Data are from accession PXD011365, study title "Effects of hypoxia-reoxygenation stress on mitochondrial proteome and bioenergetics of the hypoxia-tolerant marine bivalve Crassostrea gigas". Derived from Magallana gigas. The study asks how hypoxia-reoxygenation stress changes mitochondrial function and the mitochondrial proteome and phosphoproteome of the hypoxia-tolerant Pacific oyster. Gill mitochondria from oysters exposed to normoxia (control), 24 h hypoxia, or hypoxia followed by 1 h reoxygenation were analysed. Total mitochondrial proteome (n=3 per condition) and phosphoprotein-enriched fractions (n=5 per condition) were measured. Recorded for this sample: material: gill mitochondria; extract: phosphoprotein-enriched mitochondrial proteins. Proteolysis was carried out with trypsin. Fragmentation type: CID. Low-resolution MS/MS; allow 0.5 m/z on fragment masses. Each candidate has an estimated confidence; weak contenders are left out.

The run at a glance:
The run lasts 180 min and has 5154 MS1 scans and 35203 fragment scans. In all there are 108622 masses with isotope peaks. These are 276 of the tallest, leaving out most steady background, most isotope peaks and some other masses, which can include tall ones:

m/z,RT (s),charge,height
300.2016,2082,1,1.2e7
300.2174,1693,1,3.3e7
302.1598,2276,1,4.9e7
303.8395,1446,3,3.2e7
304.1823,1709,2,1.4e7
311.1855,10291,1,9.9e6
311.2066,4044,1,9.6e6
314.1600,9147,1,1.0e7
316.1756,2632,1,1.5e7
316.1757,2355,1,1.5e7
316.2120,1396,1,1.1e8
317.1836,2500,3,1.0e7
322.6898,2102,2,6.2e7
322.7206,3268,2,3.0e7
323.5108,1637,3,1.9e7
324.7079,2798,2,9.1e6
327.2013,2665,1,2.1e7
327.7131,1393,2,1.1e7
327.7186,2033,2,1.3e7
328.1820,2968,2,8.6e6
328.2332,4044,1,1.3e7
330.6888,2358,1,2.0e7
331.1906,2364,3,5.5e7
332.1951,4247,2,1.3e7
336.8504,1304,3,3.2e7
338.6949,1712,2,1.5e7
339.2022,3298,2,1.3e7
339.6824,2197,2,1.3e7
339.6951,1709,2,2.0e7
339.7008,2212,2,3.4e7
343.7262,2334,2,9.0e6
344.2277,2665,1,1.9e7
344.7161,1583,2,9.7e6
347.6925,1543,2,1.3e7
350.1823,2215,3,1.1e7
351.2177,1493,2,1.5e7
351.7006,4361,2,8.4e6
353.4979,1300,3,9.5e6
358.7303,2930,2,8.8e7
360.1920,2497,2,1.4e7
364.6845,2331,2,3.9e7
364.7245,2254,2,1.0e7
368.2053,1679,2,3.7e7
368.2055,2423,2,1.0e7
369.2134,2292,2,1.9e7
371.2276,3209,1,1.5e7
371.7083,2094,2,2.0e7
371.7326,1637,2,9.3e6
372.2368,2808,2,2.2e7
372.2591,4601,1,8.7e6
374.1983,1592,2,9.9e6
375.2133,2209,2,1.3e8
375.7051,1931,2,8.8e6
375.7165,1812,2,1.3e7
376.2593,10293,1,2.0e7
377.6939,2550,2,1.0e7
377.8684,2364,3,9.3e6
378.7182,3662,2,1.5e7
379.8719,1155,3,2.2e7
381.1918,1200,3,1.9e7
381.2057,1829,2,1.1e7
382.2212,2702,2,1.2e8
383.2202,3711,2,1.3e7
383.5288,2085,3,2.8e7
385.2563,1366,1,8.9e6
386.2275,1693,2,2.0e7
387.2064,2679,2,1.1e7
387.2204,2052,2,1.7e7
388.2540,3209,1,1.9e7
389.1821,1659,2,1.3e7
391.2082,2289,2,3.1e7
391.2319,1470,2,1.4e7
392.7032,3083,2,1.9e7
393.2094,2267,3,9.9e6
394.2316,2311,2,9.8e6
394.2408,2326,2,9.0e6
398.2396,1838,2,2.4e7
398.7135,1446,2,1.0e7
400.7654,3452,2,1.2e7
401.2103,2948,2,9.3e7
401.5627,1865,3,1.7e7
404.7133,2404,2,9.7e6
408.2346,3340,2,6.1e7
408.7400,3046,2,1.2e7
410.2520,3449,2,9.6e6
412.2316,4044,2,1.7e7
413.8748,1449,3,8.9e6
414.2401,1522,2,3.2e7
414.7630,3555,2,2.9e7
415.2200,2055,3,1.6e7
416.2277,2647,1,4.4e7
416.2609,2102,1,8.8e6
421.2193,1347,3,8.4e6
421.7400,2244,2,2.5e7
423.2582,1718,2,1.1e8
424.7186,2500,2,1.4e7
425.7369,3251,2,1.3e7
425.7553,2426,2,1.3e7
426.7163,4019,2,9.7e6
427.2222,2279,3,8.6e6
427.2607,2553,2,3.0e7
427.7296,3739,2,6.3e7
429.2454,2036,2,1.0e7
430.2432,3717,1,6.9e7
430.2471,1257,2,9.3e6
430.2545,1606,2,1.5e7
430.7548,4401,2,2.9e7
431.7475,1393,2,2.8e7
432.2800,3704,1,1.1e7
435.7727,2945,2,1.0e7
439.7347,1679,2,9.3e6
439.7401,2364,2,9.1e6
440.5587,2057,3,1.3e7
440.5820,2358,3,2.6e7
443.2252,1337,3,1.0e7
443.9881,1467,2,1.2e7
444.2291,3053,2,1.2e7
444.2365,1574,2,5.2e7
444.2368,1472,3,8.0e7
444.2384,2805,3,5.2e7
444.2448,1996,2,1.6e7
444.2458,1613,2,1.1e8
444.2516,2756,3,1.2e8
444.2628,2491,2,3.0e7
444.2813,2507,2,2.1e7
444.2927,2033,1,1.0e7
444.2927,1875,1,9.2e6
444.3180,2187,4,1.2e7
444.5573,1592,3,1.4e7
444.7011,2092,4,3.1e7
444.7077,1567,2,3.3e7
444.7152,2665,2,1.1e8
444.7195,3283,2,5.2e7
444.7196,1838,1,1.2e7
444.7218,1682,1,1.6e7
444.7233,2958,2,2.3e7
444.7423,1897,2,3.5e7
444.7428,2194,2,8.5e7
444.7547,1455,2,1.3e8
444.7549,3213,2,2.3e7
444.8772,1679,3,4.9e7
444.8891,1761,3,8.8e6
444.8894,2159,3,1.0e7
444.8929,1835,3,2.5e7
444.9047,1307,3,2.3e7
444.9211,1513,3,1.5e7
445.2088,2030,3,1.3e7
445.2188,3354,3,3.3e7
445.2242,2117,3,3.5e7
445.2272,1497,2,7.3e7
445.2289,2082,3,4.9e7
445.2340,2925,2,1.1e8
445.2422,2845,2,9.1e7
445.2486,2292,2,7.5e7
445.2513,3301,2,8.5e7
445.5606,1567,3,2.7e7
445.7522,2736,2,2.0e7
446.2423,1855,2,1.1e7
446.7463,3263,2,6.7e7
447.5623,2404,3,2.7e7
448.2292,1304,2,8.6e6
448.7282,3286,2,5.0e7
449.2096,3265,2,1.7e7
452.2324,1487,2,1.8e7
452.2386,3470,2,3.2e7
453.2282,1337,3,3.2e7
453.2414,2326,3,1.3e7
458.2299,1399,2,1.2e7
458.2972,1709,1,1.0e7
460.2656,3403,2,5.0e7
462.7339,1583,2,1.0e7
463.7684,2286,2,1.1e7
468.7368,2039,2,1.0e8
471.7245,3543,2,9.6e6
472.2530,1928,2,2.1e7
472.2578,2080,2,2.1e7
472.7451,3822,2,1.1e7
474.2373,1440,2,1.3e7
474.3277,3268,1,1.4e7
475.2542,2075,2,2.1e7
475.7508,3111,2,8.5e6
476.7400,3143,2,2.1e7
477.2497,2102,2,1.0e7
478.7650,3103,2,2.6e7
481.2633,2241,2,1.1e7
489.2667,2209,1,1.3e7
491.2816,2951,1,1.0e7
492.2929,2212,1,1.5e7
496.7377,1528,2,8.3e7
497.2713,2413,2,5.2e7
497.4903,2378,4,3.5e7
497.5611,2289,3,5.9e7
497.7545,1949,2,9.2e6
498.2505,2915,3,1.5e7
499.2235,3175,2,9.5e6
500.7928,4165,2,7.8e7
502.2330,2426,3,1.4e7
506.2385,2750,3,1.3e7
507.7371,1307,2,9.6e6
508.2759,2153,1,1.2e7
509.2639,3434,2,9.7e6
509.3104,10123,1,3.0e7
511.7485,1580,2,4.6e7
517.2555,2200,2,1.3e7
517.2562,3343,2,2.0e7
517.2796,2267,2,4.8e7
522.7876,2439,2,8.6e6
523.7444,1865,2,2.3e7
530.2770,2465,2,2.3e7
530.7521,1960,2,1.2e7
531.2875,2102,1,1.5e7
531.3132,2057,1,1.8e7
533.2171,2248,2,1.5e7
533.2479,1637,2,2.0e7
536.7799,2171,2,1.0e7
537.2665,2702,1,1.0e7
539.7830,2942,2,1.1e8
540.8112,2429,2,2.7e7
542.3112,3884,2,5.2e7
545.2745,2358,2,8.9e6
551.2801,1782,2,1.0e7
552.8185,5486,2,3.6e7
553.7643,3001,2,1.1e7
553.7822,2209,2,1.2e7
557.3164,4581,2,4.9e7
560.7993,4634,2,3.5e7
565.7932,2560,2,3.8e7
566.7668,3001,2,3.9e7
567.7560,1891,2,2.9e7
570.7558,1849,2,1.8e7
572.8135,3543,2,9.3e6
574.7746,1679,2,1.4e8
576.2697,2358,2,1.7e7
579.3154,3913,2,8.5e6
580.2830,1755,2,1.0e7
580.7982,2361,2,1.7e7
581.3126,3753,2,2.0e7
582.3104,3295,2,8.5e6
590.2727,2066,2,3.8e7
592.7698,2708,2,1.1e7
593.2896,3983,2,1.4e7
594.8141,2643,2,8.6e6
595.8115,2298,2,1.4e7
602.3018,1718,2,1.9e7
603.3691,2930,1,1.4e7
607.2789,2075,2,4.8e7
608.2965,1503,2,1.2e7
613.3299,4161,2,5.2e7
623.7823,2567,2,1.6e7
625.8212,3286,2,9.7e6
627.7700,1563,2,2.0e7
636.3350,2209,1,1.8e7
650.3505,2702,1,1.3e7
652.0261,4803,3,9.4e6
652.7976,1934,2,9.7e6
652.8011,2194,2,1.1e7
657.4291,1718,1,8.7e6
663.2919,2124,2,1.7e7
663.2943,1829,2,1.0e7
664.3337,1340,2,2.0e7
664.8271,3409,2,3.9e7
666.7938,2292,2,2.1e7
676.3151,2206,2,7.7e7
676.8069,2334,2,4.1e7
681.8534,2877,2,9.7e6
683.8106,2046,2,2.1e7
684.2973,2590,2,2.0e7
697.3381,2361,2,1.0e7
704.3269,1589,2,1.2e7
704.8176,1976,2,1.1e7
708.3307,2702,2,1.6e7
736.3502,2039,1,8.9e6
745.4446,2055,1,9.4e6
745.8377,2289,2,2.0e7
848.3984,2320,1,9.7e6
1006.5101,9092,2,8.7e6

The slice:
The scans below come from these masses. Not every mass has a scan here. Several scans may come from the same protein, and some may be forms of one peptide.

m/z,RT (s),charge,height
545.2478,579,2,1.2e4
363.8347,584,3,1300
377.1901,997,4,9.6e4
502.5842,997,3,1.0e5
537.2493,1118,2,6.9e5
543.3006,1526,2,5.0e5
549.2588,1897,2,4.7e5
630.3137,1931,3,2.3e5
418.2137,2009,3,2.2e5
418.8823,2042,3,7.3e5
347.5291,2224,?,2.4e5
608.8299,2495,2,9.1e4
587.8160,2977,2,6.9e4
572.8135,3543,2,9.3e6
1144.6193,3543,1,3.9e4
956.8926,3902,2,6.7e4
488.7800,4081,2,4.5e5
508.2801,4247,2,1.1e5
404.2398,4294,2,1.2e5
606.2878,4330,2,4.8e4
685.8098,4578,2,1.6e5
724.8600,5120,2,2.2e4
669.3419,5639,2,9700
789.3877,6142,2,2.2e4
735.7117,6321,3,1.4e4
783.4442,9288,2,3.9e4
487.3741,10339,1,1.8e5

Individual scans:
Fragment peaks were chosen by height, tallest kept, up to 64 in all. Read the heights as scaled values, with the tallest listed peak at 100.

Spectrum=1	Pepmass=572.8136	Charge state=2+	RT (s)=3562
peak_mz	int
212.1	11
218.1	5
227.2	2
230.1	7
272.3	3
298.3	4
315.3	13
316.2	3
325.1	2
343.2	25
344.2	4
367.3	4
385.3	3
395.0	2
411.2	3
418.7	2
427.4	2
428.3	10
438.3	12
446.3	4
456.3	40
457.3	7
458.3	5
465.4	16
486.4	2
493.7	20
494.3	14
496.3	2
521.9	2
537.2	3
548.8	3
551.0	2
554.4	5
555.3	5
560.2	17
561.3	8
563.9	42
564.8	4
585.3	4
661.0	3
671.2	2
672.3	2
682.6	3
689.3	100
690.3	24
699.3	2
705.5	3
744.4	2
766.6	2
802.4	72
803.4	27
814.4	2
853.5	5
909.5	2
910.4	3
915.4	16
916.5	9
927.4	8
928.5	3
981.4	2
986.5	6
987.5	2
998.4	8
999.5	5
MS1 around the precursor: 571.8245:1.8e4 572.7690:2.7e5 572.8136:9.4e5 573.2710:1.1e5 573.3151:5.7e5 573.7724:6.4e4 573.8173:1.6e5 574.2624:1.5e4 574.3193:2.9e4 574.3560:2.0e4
Leading candidate: ASALIENDLAK
Certainty: near certain, 99%
Protein: glutamate dehydrogenase [NAD(P)(+)] (CGI_10017227, K1QRQ2, Magallana gigas)
Fragment assignments:
m/z 212.1: b3-H2O
m/z 218.1: y2
m/z 230.1: b3
m/z 315.3: a4
m/z 325.1: b4-H2O
m/z 343.2: b4
m/z 428.3: a5 or y4-H2O
m/z 438.3: b5-H2O
m/z 446.3: y4
m/z 456.3: b5
m/z 457.3: b5 iso1
m/z 493.7: y9++
m/z 537.2: y10++
m/z 560.2: y5
m/z 561.3: y5 iso1
m/z 563.9: precursor-H2O++
m/z 585.3: b6
m/z 689.3: y6
m/z 690.3: y6 iso1
m/z 699.3: b7
m/z 802.4: y7
m/z 803.4: y7 iso1
m/z 814.4: b8
m/z 909.5: b9-H2O
m/z 910.4: b9-NH3
m/z 915.4: y8
m/z 916.5: y8 iso1
m/z 927.4: b9
m/z 928.5: b9 iso1
m/z 981.4: b10-NH3
m/z 986.5: y9
m/z 987.5: y9 iso1
m/z 998.4: b10
m/z 999.5: b10 iso1

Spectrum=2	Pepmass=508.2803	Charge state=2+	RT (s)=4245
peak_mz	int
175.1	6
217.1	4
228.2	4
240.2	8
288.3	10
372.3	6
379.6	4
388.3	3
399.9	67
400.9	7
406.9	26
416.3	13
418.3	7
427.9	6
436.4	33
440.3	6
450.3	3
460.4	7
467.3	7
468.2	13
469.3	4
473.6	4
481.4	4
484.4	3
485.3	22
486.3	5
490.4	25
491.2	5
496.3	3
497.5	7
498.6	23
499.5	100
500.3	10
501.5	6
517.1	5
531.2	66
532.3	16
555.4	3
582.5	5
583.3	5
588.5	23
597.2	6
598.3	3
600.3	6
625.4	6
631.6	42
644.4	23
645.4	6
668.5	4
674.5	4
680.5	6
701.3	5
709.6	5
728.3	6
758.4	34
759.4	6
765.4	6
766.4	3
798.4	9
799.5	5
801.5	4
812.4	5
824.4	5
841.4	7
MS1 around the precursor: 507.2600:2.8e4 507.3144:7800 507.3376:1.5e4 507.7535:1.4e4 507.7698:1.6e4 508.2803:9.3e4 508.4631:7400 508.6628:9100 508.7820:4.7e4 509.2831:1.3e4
Leading candidate: GSLNLDQLR
Certainty: near certain, 99%
Protein: Src substrate cortactin (CGI_10012019, K1Q3N8, Magallana gigas)
Fragment assignments:
m/z 175.1: y1
m/z 240.2: b3-H2O
m/z 288.3: y2
m/z 372.3: b4
m/z 416.3: y3
m/z 436.4: y7++
m/z 467.3: b5-H2O
m/z 468.2: b5-NH3
m/z 469.3: b5-NH3 iso1
m/z 485.3: b5
m/z 486.3: b5 iso1
m/z 499.5: precursor-H2O++
m/z 531.2: y4
m/z 532.3: y4 iso1
m/z 583.3: b6-NH3
m/z 600.3: b6
m/z 644.4: y5
m/z 645.4: y5 iso1
m/z 728.3: b7
m/z 758.4: y6
m/z 759.4: y6 iso1
m/z 824.4: b8-NH3
m/z 841.4: b8

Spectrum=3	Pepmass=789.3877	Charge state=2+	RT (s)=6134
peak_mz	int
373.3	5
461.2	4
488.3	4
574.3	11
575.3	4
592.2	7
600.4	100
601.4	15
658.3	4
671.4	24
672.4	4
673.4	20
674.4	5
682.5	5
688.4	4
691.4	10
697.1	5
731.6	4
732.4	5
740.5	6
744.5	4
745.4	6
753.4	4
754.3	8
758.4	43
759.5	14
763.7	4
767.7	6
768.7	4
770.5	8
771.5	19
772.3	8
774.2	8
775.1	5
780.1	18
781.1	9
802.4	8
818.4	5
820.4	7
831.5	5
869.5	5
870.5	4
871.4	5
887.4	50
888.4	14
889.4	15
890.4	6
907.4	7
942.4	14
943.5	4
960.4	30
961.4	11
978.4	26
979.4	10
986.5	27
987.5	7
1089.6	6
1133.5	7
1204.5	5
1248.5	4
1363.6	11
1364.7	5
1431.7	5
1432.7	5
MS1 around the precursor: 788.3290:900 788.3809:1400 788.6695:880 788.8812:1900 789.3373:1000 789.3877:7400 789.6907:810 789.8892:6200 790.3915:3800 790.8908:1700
Leading candidate: MVAC[+57.0215]LLAC[+57.0215]GIDPEK picked at isotope +1
Certainty: likely, 80%
Could also be: something unlisted (long shot, 20%)
Protein: Tryptophan--tRNA ligase, mitochondrial (A0A8W8JIA4, Magallana gigas), if the peptide is right
Fragment assignments:
m/z 373.3: y3
m/z 488.3: y4
m/z 658.3: y6
m/z 671.4: b6-NH3
m/z 672.4: b6-NH3 iso1
m/z 688.4: b6
m/z 780.1: precursor-H2O++
m/z 818.4: y7
m/z 871.4: y8-H2O
m/z 889.4: y8
m/z 890.4: y8 iso1
m/z 1089.6: b10
m/z 1204.5: b11

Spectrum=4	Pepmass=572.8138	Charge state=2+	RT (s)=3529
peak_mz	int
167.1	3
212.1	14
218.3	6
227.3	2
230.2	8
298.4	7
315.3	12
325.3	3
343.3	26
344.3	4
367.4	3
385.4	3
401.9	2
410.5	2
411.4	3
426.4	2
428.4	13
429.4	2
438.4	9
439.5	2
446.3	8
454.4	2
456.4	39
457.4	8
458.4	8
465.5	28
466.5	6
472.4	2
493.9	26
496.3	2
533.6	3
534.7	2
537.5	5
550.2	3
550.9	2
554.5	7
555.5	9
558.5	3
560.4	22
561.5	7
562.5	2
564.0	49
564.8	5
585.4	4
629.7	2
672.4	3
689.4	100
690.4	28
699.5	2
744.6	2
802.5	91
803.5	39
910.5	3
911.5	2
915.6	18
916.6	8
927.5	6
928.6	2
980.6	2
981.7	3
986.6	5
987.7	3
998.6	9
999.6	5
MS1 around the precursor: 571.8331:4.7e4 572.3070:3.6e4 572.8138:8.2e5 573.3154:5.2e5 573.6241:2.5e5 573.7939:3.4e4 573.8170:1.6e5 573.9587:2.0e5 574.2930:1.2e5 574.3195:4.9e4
Same precursor as scan 1. The peaks in common include scan 1's y4, y5, y6, y7, y8, y9, y9++ and y10++.
Leading candidate: ASALIENDLAK
Certainty: near certain, 99%
Protein: glutamate dehydrogenase [NAD(P)(+)] (CGI_10017227, K1QRQ2, Magallana gigas)
Fragment assignments:
m/z 212.1: b3-H2O
m/z 218.3: y2
m/z 230.2: b3
m/z 315.3: a4
m/z 325.3: b4-H2O
m/z 343.3: b4
m/z 401.9: y7++
m/z 428.4: a5 or y4-H2O
m/z 438.4: b5-H2O
m/z 439.5: b5-H2O iso1
m/z 446.3: y4
m/z 456.4: b5
m/z 457.4: b5 iso1
m/z 493.9: y9++
m/z 537.5: y10++
m/z 560.4: y5
m/z 561.5: y5 iso1
m/z 564.0: precursor-H2O++
m/z 585.4: b6
m/z 672.4: y6-NH3
m/z 689.4: y6
m/z 690.4: y6 iso1
m/z 699.5: b7
m/z 802.5: y7
m/z 803.5: y7 iso1
m/z 910.5: b9-NH3
m/z 911.5: b9-NH3 iso1
m/z 915.6: y8
m/z 916.6: y8 iso1
m/z 927.5: b9
m/z 928.6: b9 iso1
m/z 980.6: b10-H2O
m/z 986.6: y9
m/z 987.7: y9 iso1
m/z 998.6: b10
m/z 999.6: b10 iso1

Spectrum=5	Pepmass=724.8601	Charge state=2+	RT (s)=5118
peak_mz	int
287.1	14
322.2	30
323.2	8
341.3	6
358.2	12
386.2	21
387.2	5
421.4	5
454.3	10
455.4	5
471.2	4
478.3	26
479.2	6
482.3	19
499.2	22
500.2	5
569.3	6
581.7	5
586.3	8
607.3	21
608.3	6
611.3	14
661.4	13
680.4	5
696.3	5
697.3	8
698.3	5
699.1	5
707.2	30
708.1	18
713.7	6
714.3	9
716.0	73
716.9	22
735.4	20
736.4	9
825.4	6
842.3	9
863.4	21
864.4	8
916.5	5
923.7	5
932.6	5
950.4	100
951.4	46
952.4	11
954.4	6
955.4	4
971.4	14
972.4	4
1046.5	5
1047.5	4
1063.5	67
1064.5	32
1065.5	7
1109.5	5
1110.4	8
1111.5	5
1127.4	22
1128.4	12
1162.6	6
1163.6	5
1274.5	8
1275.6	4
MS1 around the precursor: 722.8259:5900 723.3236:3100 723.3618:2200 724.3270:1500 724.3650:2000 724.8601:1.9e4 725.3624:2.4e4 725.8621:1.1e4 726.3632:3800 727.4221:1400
Leading candidate: DGNVLSQQEGVFR
Certainty: near certain, 99%
Protein: Phosphatidylinositol-3-phosphatase SAC1 (CGI_10020097, K1QAG7, Magallana gigas)
Fragment assignments:
m/z 287.1: b3
m/z 322.2: y2
m/z 358.2: a4
m/z 386.2: b4
m/z 387.2: b4 iso1
m/z 471.2: a5
m/z 478.3: y4
m/z 479.2: y4 iso1
m/z 482.3: b5-NH3
m/z 499.2: b5
m/z 500.2: b5 iso1
m/z 569.3: b6-NH3
m/z 581.7: y10++
m/z 586.3: b6
m/z 607.3: y5
m/z 608.3: y5 iso1
m/z 696.3: b7-H2O
m/z 697.3: b7-NH3
m/z 714.3: b7
m/z 716.0: precursor-H2O++
m/z 735.4: y6
m/z 736.4: y6 iso1
m/z 825.4: b8-NH3
m/z 842.3: b8
m/z 863.4: y7
m/z 864.4: y7 iso1
m/z 932.6: y8-H2O
m/z 950.4: y8
m/z 951.4: y8 iso1
m/z 954.4: b9-NH3
m/z 955.4: b9-NH3 iso1
m/z 971.4: b9
m/z 972.4: b9 iso1
m/z 1046.5: y9-NH3
m/z 1063.5: y9
m/z 1064.5: y9 iso1
m/z 1109.5: b11-H2O
m/z 1110.4: b11-NH3
m/z 1111.5: b11-NH3 iso1
m/z 1127.4: b11
m/z 1128.4: b11 iso1
m/z 1162.6: y10
m/z 1163.6: y10 iso1
m/z 1274.5: b12
m/z 1275.6: b12 iso1

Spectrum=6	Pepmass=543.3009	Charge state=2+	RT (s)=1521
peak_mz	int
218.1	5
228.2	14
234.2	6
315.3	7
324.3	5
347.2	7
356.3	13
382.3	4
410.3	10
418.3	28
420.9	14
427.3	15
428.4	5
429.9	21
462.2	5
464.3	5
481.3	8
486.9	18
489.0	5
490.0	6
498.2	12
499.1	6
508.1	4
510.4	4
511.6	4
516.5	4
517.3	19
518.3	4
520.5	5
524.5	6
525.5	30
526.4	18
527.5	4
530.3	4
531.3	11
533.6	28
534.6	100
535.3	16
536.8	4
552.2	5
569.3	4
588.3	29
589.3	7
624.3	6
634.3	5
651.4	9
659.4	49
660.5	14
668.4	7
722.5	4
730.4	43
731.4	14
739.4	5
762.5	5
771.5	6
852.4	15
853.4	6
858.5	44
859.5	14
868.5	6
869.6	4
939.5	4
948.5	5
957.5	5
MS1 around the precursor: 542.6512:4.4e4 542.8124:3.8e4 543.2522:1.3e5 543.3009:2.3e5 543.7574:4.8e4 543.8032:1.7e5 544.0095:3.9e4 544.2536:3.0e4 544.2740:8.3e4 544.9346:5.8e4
Leading candidate: LNQAAAVAEAK
Certainty: near certain, 99%
Protein: Tetratricopeptide repeat protein 18 (A0A8W8HVY5, Magallana gigas)
Fragment assignments:
m/z 218.1: y2
m/z 228.2: b2
m/z 347.2: y3
m/z 356.3: b3
m/z 410.3: b4-NH3
m/z 418.3: y4
m/z 420.9: y9-H2O++
m/z 427.3: b4
m/z 428.4: b4 iso1
m/z 429.9: y9++
m/z 481.3: b5-NH3
m/z 486.9: y10++
m/z 498.2: b5
m/z 517.3: y5
m/z 518.3: y5 iso1
m/z 534.6: precursor-H2O++
m/z 552.2: b6-NH3
m/z 569.3: b6
m/z 588.3: y6
m/z 589.3: y6 iso1
m/z 651.4: b7-NH3
m/z 659.4: y7
m/z 660.5: y7 iso1
m/z 668.4: b7
m/z 722.5: b8-NH3
m/z 730.4: y8
m/z 731.4: y8 iso1
m/z 739.4: b8
m/z 858.5: y9
m/z 859.5: y9 iso1
m/z 868.5: b9
m/z 869.6: b9 iso1
m/z 939.5: b10

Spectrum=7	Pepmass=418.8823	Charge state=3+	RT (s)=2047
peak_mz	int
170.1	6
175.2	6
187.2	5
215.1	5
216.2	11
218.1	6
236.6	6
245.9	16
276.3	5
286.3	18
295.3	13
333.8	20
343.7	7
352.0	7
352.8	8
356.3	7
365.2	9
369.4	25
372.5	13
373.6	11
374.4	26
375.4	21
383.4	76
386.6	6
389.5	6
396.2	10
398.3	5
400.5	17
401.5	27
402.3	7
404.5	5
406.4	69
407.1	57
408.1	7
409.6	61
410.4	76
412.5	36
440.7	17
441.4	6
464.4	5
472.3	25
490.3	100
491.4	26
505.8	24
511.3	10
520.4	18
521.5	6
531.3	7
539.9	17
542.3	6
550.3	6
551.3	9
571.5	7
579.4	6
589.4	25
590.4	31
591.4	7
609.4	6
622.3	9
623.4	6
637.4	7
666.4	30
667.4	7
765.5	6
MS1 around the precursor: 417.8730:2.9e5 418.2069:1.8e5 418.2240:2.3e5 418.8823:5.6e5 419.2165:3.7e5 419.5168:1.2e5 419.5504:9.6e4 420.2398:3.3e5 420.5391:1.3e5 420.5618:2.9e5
Leading candidate: SKFTSDVDTVR
Certainty: near certain, 99%
Protein: Radial spoke head protein 4-like protein A (CGI_10022074, K1RSP5, Magallana gigas)
Fragment assignments:
m/z 175.2: y1
m/z 216.2: b2
m/z 245.9: y4++
m/z 276.3: b5++
m/z 295.3: y5++
m/z 333.8: b6++
m/z 352.8: y6++
m/z 374.4: b7-H2O++
m/z 383.4: b7++
m/z 396.2: y7++
m/z 440.7: b8++
m/z 464.4: b4
m/z 472.3: y4-H2O
m/z 490.3: y4
m/z 520.4: y9++
m/z 551.3: b5
m/z 589.4: y5
m/z 666.4: b6
m/z 667.4: b6 iso1
m/z 765.5: b7

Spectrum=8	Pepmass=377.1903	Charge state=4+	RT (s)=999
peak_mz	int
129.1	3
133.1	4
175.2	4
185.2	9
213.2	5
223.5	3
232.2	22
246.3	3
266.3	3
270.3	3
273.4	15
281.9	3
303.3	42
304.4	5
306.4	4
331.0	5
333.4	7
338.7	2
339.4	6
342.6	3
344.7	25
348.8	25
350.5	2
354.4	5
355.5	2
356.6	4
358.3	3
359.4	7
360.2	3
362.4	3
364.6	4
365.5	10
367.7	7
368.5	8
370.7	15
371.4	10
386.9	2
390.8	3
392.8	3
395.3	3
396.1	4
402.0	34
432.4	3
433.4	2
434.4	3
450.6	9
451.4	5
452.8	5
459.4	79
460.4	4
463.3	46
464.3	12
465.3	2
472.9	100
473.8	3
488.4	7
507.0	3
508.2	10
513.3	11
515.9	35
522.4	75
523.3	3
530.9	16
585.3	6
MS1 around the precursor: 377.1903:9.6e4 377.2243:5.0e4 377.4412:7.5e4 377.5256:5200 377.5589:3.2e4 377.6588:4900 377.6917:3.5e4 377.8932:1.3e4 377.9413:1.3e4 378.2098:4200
Leading candidate: DKDATGKEVVC[+57.0215]GAR
Certainty: near certain, 99%
Protein: Glycerol-3-phosphate dehydrogenase (A0A8W8L148, Magallana gigas)
Fragment assignments:
m/z 175.2: y1
m/z 232.2: y4++
m/z 246.3: y2
m/z 303.3: y3
m/z 348.8: b10+++
m/z 402.0: b11+++
m/z 463.3: y4
m/z 464.3: y4 iso1
m/z 472.9: b9++
m/z 513.3: b5-H2O or b10-H2O++
m/z 522.4: b10++

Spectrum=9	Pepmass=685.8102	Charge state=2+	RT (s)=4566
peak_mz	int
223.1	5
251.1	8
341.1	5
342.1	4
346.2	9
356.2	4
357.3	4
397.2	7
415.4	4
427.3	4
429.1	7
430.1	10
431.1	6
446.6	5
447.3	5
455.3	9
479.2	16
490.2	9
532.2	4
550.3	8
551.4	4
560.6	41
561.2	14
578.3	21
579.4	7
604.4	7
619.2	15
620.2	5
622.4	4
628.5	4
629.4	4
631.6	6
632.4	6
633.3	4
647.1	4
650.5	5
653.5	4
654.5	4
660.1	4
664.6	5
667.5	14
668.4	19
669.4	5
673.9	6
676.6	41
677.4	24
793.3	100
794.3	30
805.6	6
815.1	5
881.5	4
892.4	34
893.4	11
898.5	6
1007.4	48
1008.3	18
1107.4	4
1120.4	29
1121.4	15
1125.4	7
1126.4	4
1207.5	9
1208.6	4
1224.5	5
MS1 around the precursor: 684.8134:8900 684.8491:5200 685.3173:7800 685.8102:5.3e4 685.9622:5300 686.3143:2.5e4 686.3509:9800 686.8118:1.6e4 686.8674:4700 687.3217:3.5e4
Leading candidate: YSLDVC[+71.0371]EDEVK
Certainty: very likely, 90%
Protein: glutamate dehydrogenase [NAD(P)(+)] (CGI_10017227, K1QRQ2, Magallana gigas)
Fragment assignments:
m/z 223.1: a2
m/z 251.1: b2
m/z 346.2: b3-H2O
m/z 397.2: y6++
m/z 479.2: b4
m/z 490.2: y4
m/z 550.3: a5
m/z 560.6: y9++
m/z 578.3: b5
m/z 579.4: b5 iso1
m/z 604.4: y10++
m/z 619.2: y5
m/z 620.2: y5 iso1
m/z 676.6: precursor-H2O++
m/z 793.3: y6
m/z 794.3: y6 iso1
m/z 881.5: b7
m/z 892.4: y7
m/z 893.4: y7 iso1
m/z 1007.4: y8
m/z 1008.3: y8 iso1
m/z 1107.4: b9-H2O
m/z 1120.4: y9
m/z 1121.4: y9 iso1
m/z 1125.4: b9
m/z 1126.4: b9 iso1
m/z 1207.5: y10
m/z 1208.6: y10 iso1
m/z 1224.5: b10

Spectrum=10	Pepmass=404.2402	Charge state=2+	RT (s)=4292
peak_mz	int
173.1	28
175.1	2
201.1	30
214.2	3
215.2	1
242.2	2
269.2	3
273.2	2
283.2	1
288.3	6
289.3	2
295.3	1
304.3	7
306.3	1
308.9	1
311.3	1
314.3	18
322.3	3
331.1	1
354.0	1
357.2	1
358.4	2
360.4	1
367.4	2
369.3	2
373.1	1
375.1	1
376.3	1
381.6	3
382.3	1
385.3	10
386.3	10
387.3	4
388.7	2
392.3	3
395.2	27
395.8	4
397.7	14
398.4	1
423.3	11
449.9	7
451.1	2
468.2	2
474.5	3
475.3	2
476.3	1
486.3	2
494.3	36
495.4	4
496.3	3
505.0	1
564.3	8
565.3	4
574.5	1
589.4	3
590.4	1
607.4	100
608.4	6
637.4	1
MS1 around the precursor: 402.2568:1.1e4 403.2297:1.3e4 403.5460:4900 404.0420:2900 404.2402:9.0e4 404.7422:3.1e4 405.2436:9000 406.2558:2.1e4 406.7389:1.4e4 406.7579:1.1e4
Leading candidate: SLLATFR
Certainty: near certain, 99%
Protein: 60S ribosomal protein L3 (CGI_10010529, K1Q1F4, Magallana gigas)
Fragment assignments:
m/z 173.1: a2
m/z 201.1: b2
m/z 314.3: b3
m/z 322.3: y2
m/z 385.3: b4
m/z 395.2: precursor-H2O++
m/z 423.3: y3
m/z 494.3: y4
m/z 495.4: y4 iso1
m/z 589.4: y5-H2O
m/z 607.4: y5
m/z 608.4: y5 iso1

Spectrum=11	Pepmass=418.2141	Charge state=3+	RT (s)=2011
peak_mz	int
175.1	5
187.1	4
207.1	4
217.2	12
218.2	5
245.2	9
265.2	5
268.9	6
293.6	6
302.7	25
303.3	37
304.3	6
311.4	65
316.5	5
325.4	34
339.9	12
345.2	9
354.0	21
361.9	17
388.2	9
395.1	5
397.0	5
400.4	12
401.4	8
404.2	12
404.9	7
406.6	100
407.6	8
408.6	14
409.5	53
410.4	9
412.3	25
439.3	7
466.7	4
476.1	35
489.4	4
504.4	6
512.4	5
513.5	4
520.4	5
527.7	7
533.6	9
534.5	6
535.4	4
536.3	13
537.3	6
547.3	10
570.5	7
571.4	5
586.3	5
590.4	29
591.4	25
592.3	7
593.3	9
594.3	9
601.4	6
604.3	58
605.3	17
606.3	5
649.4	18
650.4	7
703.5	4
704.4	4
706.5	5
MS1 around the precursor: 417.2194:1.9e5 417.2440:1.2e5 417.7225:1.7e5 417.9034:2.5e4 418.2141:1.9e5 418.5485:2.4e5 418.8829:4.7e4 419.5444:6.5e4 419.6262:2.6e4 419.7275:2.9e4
Leading candidate: STHIPIGEDQR
Certainty: very likely, 95%
Protein: Tryptophan--tRNA ligase, mitochondrial (A0A8W8JIA4, Magallana gigas)
Fragment assignments:
m/z 175.1: y1
m/z 302.7: y5++
m/z 303.3: y2
m/z 325.4: b6++
m/z 354.0: b7++
m/z 409.5: b8-H2O++
m/z 412.3: precursor-H2O+++
m/z 439.3: b4
m/z 476.1: b9++
m/z 536.3: b5
m/z 547.3: y4
m/z 604.3: y5
m/z 605.3: y5 iso1
m/z 649.4: b6
m/z 650.4: b6 iso1
m/z 706.5: b7

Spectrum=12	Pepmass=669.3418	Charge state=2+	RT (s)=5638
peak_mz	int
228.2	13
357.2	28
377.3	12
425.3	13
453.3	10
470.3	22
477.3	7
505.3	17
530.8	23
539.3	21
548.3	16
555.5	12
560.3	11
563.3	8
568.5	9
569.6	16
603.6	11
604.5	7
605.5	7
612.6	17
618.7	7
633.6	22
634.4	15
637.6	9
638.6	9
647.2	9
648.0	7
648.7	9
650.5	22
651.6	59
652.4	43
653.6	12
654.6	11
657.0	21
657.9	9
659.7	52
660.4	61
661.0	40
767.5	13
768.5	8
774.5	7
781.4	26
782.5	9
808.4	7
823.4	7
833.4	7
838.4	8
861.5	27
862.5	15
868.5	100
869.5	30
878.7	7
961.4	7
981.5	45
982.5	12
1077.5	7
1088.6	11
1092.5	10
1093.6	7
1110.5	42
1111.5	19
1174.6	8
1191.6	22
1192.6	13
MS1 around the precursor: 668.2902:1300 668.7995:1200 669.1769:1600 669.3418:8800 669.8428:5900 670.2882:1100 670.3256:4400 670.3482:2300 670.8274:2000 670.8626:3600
Leading candidate: INELSEFQMVK
Certainty: near certain, 99%
Protein: START domain-containing protein 10 (CGI_10024298, K1QJW9, Magallana gigas)
Fragment assignments:
m/z 228.2: b2
m/z 357.2: b3
m/z 377.3: y3
m/z 453.3: b4-NH3
m/z 470.3: b4
m/z 505.3: y4
m/z 539.3: b5-H2O
m/z 660.4: precursor-H2O++
m/z 781.4: y6
m/z 782.5: y6 iso1
m/z 833.4: b7
m/z 868.5: y7
m/z 869.5: y7 iso1
m/z 961.4: b8
m/z 981.5: y8
m/z 982.5: y8 iso1
m/z 1092.5: b9
m/z 1110.5: y9
m/z 1111.5: y9 iso1
m/z 1174.6: b10-NH3
m/z 1191.6: b10
m/z 1192.6: b10 iso1

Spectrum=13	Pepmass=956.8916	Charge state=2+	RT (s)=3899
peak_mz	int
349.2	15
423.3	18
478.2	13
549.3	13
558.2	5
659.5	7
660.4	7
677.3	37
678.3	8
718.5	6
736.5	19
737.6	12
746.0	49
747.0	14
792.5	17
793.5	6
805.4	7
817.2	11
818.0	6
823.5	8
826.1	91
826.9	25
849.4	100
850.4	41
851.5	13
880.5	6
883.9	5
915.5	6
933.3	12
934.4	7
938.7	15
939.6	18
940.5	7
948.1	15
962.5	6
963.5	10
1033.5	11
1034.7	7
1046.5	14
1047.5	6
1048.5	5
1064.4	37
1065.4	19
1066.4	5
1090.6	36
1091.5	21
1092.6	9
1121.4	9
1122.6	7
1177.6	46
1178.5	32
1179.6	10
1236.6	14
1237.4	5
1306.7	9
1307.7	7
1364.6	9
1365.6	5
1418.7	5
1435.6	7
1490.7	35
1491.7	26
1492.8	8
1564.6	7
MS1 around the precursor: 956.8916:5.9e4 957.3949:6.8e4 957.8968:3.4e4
Leading candidate: no reliable match

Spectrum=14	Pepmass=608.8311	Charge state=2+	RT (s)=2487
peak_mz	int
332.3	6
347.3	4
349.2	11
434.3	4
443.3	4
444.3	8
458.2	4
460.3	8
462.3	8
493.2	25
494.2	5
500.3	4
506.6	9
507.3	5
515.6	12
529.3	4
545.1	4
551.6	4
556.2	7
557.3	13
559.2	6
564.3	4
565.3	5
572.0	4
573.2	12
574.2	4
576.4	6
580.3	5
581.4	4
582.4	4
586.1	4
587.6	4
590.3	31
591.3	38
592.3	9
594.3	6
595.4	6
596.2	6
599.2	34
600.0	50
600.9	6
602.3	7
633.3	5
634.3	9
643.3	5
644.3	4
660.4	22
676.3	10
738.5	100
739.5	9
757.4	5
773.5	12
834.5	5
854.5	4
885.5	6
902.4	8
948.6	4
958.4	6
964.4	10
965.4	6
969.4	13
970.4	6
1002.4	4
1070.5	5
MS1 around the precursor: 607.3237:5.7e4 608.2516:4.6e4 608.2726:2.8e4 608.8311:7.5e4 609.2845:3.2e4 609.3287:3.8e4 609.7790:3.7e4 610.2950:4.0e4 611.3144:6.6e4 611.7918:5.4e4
Leading candidate: VSQEISLQANK
Certainty: near certain, 99%
Protein: Phosphatidylinositol-3-phosphatase SAC1 (CGI_10020097, K1QAG7, Magallana gigas)
Fragment assignments:
m/z 332.3: y3
m/z 444.3: b4
m/z 460.3: y4
m/z 529.3: a5
m/z 557.3: b5
m/z 573.2: y5
m/z 574.2: y5 iso1
m/z 600.0: precursor-H2O++
m/z 643.3: y6-NH3
m/z 660.4: y6
m/z 757.4: b7
m/z 773.5: y7
m/z 902.4: y8
m/z 1070.5: b10

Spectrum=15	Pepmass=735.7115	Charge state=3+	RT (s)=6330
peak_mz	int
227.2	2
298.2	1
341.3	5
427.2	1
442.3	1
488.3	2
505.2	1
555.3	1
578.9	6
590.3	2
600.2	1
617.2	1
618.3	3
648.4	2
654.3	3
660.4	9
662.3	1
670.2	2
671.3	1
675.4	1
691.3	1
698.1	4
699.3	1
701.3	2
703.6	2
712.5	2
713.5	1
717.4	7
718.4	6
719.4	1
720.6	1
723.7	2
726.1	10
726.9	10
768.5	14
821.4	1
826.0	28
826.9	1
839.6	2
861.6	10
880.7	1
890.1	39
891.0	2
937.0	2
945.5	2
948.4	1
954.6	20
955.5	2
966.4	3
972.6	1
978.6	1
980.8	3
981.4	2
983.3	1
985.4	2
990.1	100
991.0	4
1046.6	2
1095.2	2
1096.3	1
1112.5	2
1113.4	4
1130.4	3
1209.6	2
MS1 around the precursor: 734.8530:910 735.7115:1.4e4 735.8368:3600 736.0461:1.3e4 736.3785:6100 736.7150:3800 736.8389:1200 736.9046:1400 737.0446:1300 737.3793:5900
Leading candidate: IIAEGAN[+0.9840]GPTTMGADKIFLER
Certainty: near certain, 98%
Protein: glutamate dehydrogenase [NAD(P)(+)] (CGI_10017227, K1QRQ2, Magallana gigas)
Fragment assignments:
m/z 660.4: y5-NH3 or y19+++
m/z 670.2: b7
m/z 698.1: y20+++
m/z 768.5: y14++
m/z 826.0: y15++
m/z 861.6: y16++
m/z 890.1: y17++
m/z 945.5: y18-H2O++
m/z 954.6: y18++
m/z 990.1: y19++

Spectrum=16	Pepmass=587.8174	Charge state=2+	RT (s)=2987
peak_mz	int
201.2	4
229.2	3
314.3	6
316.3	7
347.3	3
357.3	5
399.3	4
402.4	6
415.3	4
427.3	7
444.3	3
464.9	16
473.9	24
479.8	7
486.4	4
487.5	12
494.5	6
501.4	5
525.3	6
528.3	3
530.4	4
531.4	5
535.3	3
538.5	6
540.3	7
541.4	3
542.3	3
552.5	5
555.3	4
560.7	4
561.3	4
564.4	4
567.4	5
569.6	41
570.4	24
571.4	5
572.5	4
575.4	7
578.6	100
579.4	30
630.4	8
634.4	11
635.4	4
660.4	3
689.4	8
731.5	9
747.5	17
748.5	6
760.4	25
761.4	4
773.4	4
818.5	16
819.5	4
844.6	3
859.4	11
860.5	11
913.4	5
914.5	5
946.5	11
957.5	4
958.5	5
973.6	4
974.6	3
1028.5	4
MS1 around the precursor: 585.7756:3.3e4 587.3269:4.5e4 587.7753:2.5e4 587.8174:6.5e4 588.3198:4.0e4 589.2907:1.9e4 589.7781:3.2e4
Leading candidate: LDQSTEVALAK
Certainty: near certain, 99%
Protein: Radial spoke head protein 4-like protein A (CGI_10022074, K1RSP5, Magallana gigas)
Fragment assignments:
m/z 229.2: b2
m/z 314.3: y3-NH3
m/z 402.4: y4
m/z 427.3: b4-NH3
m/z 444.3: b4
m/z 464.9: y9-H2O++
m/z 473.9: y9++
m/z 501.4: y5
m/z 528.3: b5-NH3
m/z 531.4: y10++
m/z 578.6: precursor-H2O++
m/z 630.4: y6
m/z 731.5: y7
m/z 773.4: b7
m/z 818.5: y8
m/z 819.5: y8 iso1
m/z 844.6: b8
m/z 946.5: y9
m/z 957.5: b9

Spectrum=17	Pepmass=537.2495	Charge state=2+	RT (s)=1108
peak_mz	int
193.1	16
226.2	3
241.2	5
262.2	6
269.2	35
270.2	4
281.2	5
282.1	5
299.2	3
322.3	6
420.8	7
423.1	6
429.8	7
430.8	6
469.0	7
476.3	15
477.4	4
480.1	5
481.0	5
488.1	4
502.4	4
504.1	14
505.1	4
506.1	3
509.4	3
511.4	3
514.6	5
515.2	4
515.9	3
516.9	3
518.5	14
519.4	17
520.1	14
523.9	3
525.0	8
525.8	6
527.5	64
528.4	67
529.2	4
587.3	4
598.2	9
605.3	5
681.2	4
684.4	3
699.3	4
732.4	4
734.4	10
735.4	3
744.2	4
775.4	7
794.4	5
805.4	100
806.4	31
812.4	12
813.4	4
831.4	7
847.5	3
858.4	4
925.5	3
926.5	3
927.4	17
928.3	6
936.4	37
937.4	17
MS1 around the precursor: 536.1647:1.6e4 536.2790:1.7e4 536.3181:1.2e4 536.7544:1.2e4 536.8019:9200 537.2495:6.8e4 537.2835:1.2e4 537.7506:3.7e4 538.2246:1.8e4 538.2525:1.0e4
Leading candidate: HMAEETLDK
Certainty: near certain, 99%
Protein: Glycerol-3-phosphate dehydrogenase (A0A8W8L148, Magallana gigas)
Fragment assignments:
m/z 241.2: a2
m/z 262.2: y2
m/z 269.2: b2
m/z 476.3: y4
m/z 477.4: y4 iso1
m/z 528.4: precursor-H2O++
m/z 587.3: y5-H2O
m/z 598.2: b5
m/z 605.3: y5
m/z 681.2: b6-H2O
m/z 699.3: b6
m/z 734.4: y6
m/z 735.4: y6 iso1
m/z 794.4: b7-H2O
m/z 805.4: y7
m/z 806.4: y7 iso1
m/z 812.4: b7
m/z 813.4: b7 iso1
m/z 927.4: b8
m/z 928.3: b8 iso1
m/z 936.4: y8
m/z 937.4: y8 iso1

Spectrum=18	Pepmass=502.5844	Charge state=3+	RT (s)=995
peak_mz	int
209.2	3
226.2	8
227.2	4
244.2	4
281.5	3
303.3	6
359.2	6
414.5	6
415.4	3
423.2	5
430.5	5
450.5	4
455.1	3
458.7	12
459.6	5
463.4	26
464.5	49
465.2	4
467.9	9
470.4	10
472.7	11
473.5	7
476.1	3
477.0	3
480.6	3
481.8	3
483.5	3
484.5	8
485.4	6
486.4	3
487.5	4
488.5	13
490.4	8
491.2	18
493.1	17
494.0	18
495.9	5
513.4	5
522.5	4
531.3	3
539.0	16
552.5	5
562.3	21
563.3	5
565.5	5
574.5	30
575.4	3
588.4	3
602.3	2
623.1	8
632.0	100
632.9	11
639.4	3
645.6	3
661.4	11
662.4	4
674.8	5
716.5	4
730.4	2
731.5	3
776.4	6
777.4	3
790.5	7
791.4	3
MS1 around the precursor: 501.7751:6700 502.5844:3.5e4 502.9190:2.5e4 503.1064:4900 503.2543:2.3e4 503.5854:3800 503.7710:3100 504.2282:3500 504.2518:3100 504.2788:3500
Same neutral mass as scan 8, at another charge and at about the same time. Shared peaks include that scan's b9++, y3 and y4.
Leading candidate: DKDATGKEVVC[+57.0215]GAR
Certainty: near certain, 99%
Protein: Glycerol-3-phosphate dehydrogenase (A0A8W8L148, Magallana gigas)
Fragment assignments:
m/z 226.2: b2-H2O
m/z 244.2: b2
m/z 303.3: y3
m/z 359.2: b3
m/z 463.4: y4
m/z 464.5: y13+++ or b9-NH3++
m/z 472.7: b9++
m/z 488.5: y9++
m/z 531.3: b5
m/z 539.0: y10++
m/z 562.3: y5
m/z 563.3: y5 iso1
m/z 574.5: y11++
m/z 588.4: b6
m/z 602.3: b11++
m/z 623.1: y12-H2O++
m/z 632.0: y12++
m/z 661.4: y6
m/z 662.4: y6 iso1
m/z 716.5: b7
m/z 790.5: y7
m/z 791.4: y7 iso1

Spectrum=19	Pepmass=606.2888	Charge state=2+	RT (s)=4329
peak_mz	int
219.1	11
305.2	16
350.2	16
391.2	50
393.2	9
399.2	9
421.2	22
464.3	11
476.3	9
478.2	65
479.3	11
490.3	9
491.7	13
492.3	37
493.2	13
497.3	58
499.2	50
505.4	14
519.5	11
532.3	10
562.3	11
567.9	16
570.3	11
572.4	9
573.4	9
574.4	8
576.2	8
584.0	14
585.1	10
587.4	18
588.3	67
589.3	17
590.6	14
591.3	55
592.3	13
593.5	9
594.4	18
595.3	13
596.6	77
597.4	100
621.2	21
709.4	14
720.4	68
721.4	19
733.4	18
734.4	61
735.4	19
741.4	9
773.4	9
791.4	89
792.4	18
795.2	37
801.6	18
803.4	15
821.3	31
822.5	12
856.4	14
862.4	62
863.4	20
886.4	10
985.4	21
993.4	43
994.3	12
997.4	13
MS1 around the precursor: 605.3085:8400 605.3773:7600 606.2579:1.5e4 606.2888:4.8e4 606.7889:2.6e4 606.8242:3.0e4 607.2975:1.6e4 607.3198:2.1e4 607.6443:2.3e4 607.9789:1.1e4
Leading candidate: FAMAAELSSER
Certainty: near certain, 99%
Protein: Glycerol-3-phosphate dehydrogenase (A0A8W8L148, Magallana gigas)
Fragment assignments:
m/z 219.1: b2
m/z 350.2: b3
m/z 391.2: y3
m/z 393.2: a4
m/z 421.2: b4
m/z 464.3: a5
m/z 478.2: y4
m/z 479.3: y4 iso1
m/z 492.3: b5
m/z 493.2: b5 iso1
m/z 497.3: y9++
m/z 591.3: y5
m/z 592.3: y5 iso1
m/z 597.4: precursor-H2O++
m/z 621.2: b6
m/z 720.4: y6
m/z 721.4: y6 iso1
m/z 734.4: b7
m/z 735.4: b7 iso1
m/z 773.4: y7-H2O
m/z 791.4: y7
m/z 792.4: y7 iso1
m/z 803.4: b8-H2O
m/z 821.3: b8
m/z 822.5: b8 iso1
m/z 862.4: y8
m/z 863.4: y8 iso1
m/z 993.4: y9
m/z 994.3: y9 iso1

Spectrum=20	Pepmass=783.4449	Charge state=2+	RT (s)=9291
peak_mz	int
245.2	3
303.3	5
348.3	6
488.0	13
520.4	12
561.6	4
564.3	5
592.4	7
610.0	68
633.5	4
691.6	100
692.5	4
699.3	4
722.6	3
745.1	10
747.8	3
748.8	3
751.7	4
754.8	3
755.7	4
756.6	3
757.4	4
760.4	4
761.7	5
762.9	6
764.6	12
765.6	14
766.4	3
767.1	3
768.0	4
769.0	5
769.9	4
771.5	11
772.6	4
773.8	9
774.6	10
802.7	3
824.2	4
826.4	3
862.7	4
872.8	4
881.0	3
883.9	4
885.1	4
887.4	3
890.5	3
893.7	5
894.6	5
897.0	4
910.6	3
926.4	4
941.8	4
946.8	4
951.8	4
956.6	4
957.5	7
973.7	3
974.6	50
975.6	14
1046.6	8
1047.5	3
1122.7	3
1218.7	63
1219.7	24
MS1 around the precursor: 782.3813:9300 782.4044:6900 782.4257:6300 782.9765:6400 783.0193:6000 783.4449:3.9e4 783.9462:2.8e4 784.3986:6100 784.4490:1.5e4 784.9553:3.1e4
Leading candidate: LAYPFPIMLPIYK
Certainty: near certain, 99%
Protein: Glycerol-3-phosphate dehydrogenase (A0A8W8L148, Magallana gigas)
Fragment assignments:
m/z 348.3: b3
m/z 488.0: y8++
m/z 520.4: y4
m/z 564.3: a5
m/z 592.4: b5
m/z 610.0: y10++
m/z 633.5: y5
m/z 691.6: y11++
m/z 764.6: y6
m/z 774.6: precursor-H2O++
m/z 956.6: y8-H2O
m/z 974.6: y8
m/z 975.6: y8 iso1
m/z 1046.6: b9
m/z 1047.5: b9 iso1
m/z 1218.7: y10
m/z 1219.7: y10 iso1

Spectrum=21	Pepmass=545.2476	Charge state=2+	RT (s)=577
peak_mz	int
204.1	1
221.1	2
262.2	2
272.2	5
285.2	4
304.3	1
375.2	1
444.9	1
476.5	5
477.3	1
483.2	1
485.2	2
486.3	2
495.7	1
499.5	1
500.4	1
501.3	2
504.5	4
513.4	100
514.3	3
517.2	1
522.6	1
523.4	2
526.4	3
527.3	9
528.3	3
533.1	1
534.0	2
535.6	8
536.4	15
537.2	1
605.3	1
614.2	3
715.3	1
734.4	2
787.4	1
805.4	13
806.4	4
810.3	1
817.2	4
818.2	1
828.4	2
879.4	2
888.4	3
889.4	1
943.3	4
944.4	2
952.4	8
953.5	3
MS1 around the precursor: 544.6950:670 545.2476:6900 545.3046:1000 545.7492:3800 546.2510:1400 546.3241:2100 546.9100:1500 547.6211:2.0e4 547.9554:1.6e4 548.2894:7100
Against scan 17, this peptide measures about 16.00 Da heavier. Shared peaks include scan 17's y2 and y7. Shifted by that mass: scan 17's b2 to 285.2, b5 to 614.2, b7 to 828.4, b8 to 943.3, y8 to 952.4.
Leading candidate: HM[+15.9949]AEETLDK
Certainty: near certain, 99%
Protein: Glycerol-3-phosphate dehydrogenase (A0A8W8L148, Magallana gigas)
Fragment assignments:
m/z 262.2: y2
m/z 285.2: b2
m/z 485.2: b4
m/z 536.4: precursor-H2O++
m/z 614.2: b5
m/z 805.4: y7
m/z 806.4: y7 iso1
m/z 828.4: b7
m/z 943.3: b8
m/z 944.4: b8 iso1
m/z 952.4: y8
m/z 953.5: y8 iso1

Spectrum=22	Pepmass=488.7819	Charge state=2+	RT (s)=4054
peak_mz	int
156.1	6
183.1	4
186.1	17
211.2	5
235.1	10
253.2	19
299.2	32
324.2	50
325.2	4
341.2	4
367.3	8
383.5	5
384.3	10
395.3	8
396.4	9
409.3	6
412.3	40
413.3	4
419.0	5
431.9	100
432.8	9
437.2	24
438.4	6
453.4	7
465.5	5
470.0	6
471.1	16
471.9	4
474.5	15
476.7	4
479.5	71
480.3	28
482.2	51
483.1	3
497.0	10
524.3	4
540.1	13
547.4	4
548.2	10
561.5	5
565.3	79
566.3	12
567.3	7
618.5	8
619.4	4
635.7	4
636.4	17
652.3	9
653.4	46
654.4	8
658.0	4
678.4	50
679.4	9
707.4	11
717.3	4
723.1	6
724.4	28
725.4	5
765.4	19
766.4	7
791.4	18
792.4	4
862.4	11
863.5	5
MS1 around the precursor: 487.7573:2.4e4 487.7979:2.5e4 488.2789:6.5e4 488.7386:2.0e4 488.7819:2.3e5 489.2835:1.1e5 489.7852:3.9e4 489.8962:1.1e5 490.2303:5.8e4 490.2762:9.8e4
Leading candidate: ANLIQIAPH
Certainty: near certain, 99%
Protein: Glycerol-3-phosphate dehydrogenase (A0A8W8L148, Magallana gigas)
Fragment assignments:
m/z 156.1: y1
m/z 186.1: b2
m/z 235.1: y2-H2O
m/z 253.2: y2
m/z 299.2: b3
m/z 324.2: y3
m/z 395.3: b4-NH3
m/z 396.4: y7++
m/z 412.3: b4
m/z 413.3: b4 iso1
m/z 437.2: y4
m/z 453.4: y8++
m/z 479.5: precursor-H2O++
m/z 548.2: y5-NH3
m/z 565.3: y5
m/z 566.3: y5 iso1
m/z 636.4: b6-NH3
m/z 653.4: b6
m/z 654.4: b6 iso1
m/z 678.4: y6
m/z 679.4: y6 iso1
m/z 707.4: b7-NH3
m/z 724.4: b7
m/z 725.4: b7 iso1
m/z 791.4: y7
m/z 792.4: y7 iso1

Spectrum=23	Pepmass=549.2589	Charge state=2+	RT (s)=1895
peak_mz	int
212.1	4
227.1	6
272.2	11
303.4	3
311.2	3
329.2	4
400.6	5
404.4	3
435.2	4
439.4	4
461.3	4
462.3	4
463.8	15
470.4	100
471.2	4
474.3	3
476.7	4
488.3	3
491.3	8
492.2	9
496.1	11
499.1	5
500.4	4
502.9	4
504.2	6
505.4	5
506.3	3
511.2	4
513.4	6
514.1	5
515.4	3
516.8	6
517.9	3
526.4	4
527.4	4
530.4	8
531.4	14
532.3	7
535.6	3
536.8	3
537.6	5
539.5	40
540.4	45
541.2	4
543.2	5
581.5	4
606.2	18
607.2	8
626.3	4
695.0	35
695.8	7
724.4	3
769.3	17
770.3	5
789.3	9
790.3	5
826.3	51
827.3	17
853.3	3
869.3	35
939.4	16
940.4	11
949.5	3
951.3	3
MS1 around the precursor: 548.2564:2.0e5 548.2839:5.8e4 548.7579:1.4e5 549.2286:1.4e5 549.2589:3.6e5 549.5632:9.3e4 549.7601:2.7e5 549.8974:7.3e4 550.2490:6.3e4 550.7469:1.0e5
Leading candidate: SALGYDSQEK
Certainty: near certain, 99%
Protein: Src substrate cortactin (CGI_10012019, K1Q3N8, Magallana gigas)
Fragment assignments:
m/z 272.2: b3
m/z 311.2: b4-H2O
m/z 329.2: b4
m/z 470.4: y8++
m/z 491.3: y4
m/z 492.2: b5
m/z 540.4: precursor-H2O++
m/z 606.2: y5
m/z 769.3: y6
m/z 770.3: y6 iso1
m/z 826.3: y7
m/z 827.3: y7 iso1
m/z 939.4: y8
m/z 940.4: y8 iso1
m/z 951.3: b9

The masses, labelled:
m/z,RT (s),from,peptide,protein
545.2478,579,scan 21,HM[+15.9949]AEETLDK,Glycerol-3-phosphate dehydrogenase (A0A8W8L148)
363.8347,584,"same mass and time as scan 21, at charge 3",HM[+15.9949]AEETLDK,Glycerol-3-phosphate dehydrogenase (A0A8W8L148)
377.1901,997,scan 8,DKDATGKEVVC[+57.0215]GAR,Glycerol-3-phosphate dehydrogenase (A0A8W8L148)
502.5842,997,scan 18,DKDATGKEVVC[+57.0215]GAR,Glycerol-3-phosphate dehydrogenase (A0A8W8L148)
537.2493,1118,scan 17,HMAEETLDK,Glycerol-3-phosphate dehydrogenase (A0A8W8L148)
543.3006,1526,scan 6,LNQAAAVAEAK,Tetratricopeptide repeat protein 18 (A0A8W8HVY5)
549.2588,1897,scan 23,SALGYDSQEK,Src substrate cortactin (K1Q3N8)
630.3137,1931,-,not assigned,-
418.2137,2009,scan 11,STHIPIGEDQR,"Tryptophan--tRNA ligase, mitochondrial (A0A8W8JIA4)"
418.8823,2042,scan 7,SKFTSDVDTVR,Radial spoke head protein 4-like protein A (K1RSP5)
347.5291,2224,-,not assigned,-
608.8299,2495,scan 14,VSQEISLQANK,Phosphatidylinositol-3-phosphatase SAC1 (K1QAG7)
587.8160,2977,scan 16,LDQSTEVALAK,Radial spoke head protein 4-like protein A (K1RSP5)
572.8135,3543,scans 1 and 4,ASALIENDLAK,glutamate dehydrogenase [NAD(P)(+)] (K1QRQ2)
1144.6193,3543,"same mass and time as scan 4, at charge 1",ASALIENDLAK,glutamate dehydrogenase [NAD(P)(+)] (K1QRQ2)
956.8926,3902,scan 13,not assigned,-
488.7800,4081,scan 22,ANLIQIAPH,Glycerol-3-phosphate dehydrogenase (A0A8W8L148)
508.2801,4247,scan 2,GSLNLDQLR,Src substrate cortactin (K1Q3N8)
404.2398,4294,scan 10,SLLATFR,60S ribosomal protein L3 (K1Q1F4)
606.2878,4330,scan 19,FAMAAELSSER,Glycerol-3-phosphate dehydrogenase (A0A8W8L148)
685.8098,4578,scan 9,YSLDVC[+71.0371]EDEVK,glutamate dehydrogenase [NAD(P)(+)] (K1QRQ2)
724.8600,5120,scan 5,DGNVLSQQEGVFR,Phosphatidylinositol-3-phosphatase SAC1 (K1QAG7)
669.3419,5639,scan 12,INELSEFQMVK,START domain-containing protein 10 (K1QJW9)
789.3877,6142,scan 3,MVAC[+57.0215]LLAC[+57.0215]GIDPEK picked at isotope +1 (uncertain),"Tryptophan--tRNA ligase, mitochondrial (A0A8W8JIA4), if the peptide is right"
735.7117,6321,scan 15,IIAEGAN[+0.9840]GPTTMGADKIFLER,glutamate dehydrogenase [NAD(P)(+)] (K1QRQ2)
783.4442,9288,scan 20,LAYPFPIMLPIYK,Glycerol-3-phosphate dehydrogenase (A0A8W8L148)
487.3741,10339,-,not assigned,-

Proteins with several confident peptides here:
- Scans 1, 4, 9 and 15: 3 peptides of glutamate dehydrogenase [NAD(P)(+)] (CGI_10017227, K1QRQ2, Magallana gigas). These scans cover residues 60-70, 135-145 and 383-403 of its 542 residues.
- Scans 2 and 23: 2 peptides of Src substrate cortactin (CGI_10012019, K1Q3N8, Magallana gigas). These scans cover residues 199-207 and 431-440 of its 679 residues.
- Scans 5 and 14: 2 peptides of Phosphatidylinositol-3-phosphatase SAC1 (CGI_10020097, K1QAG7, Magallana gigas). These scans cover residues 34-44 and 372-384 of its 600 residues.
- Scans 7 and 16: 2 peptides of Radial spoke head protein 4-like protein A (CGI_10022074, K1RSP5, Magallana gigas). These scans cover residues 68-78 and 81-91 of its 543 residues.
- Scans 8, 17, 18, 19, 20, 21 and 22: 5 peptides of Glycerol-3-phosphate dehydrogenase (A0A8W8L148, Magallana gigas). These scans cover residues 142-163, 252-265, 438-446 and 723-733 of its 743 residues.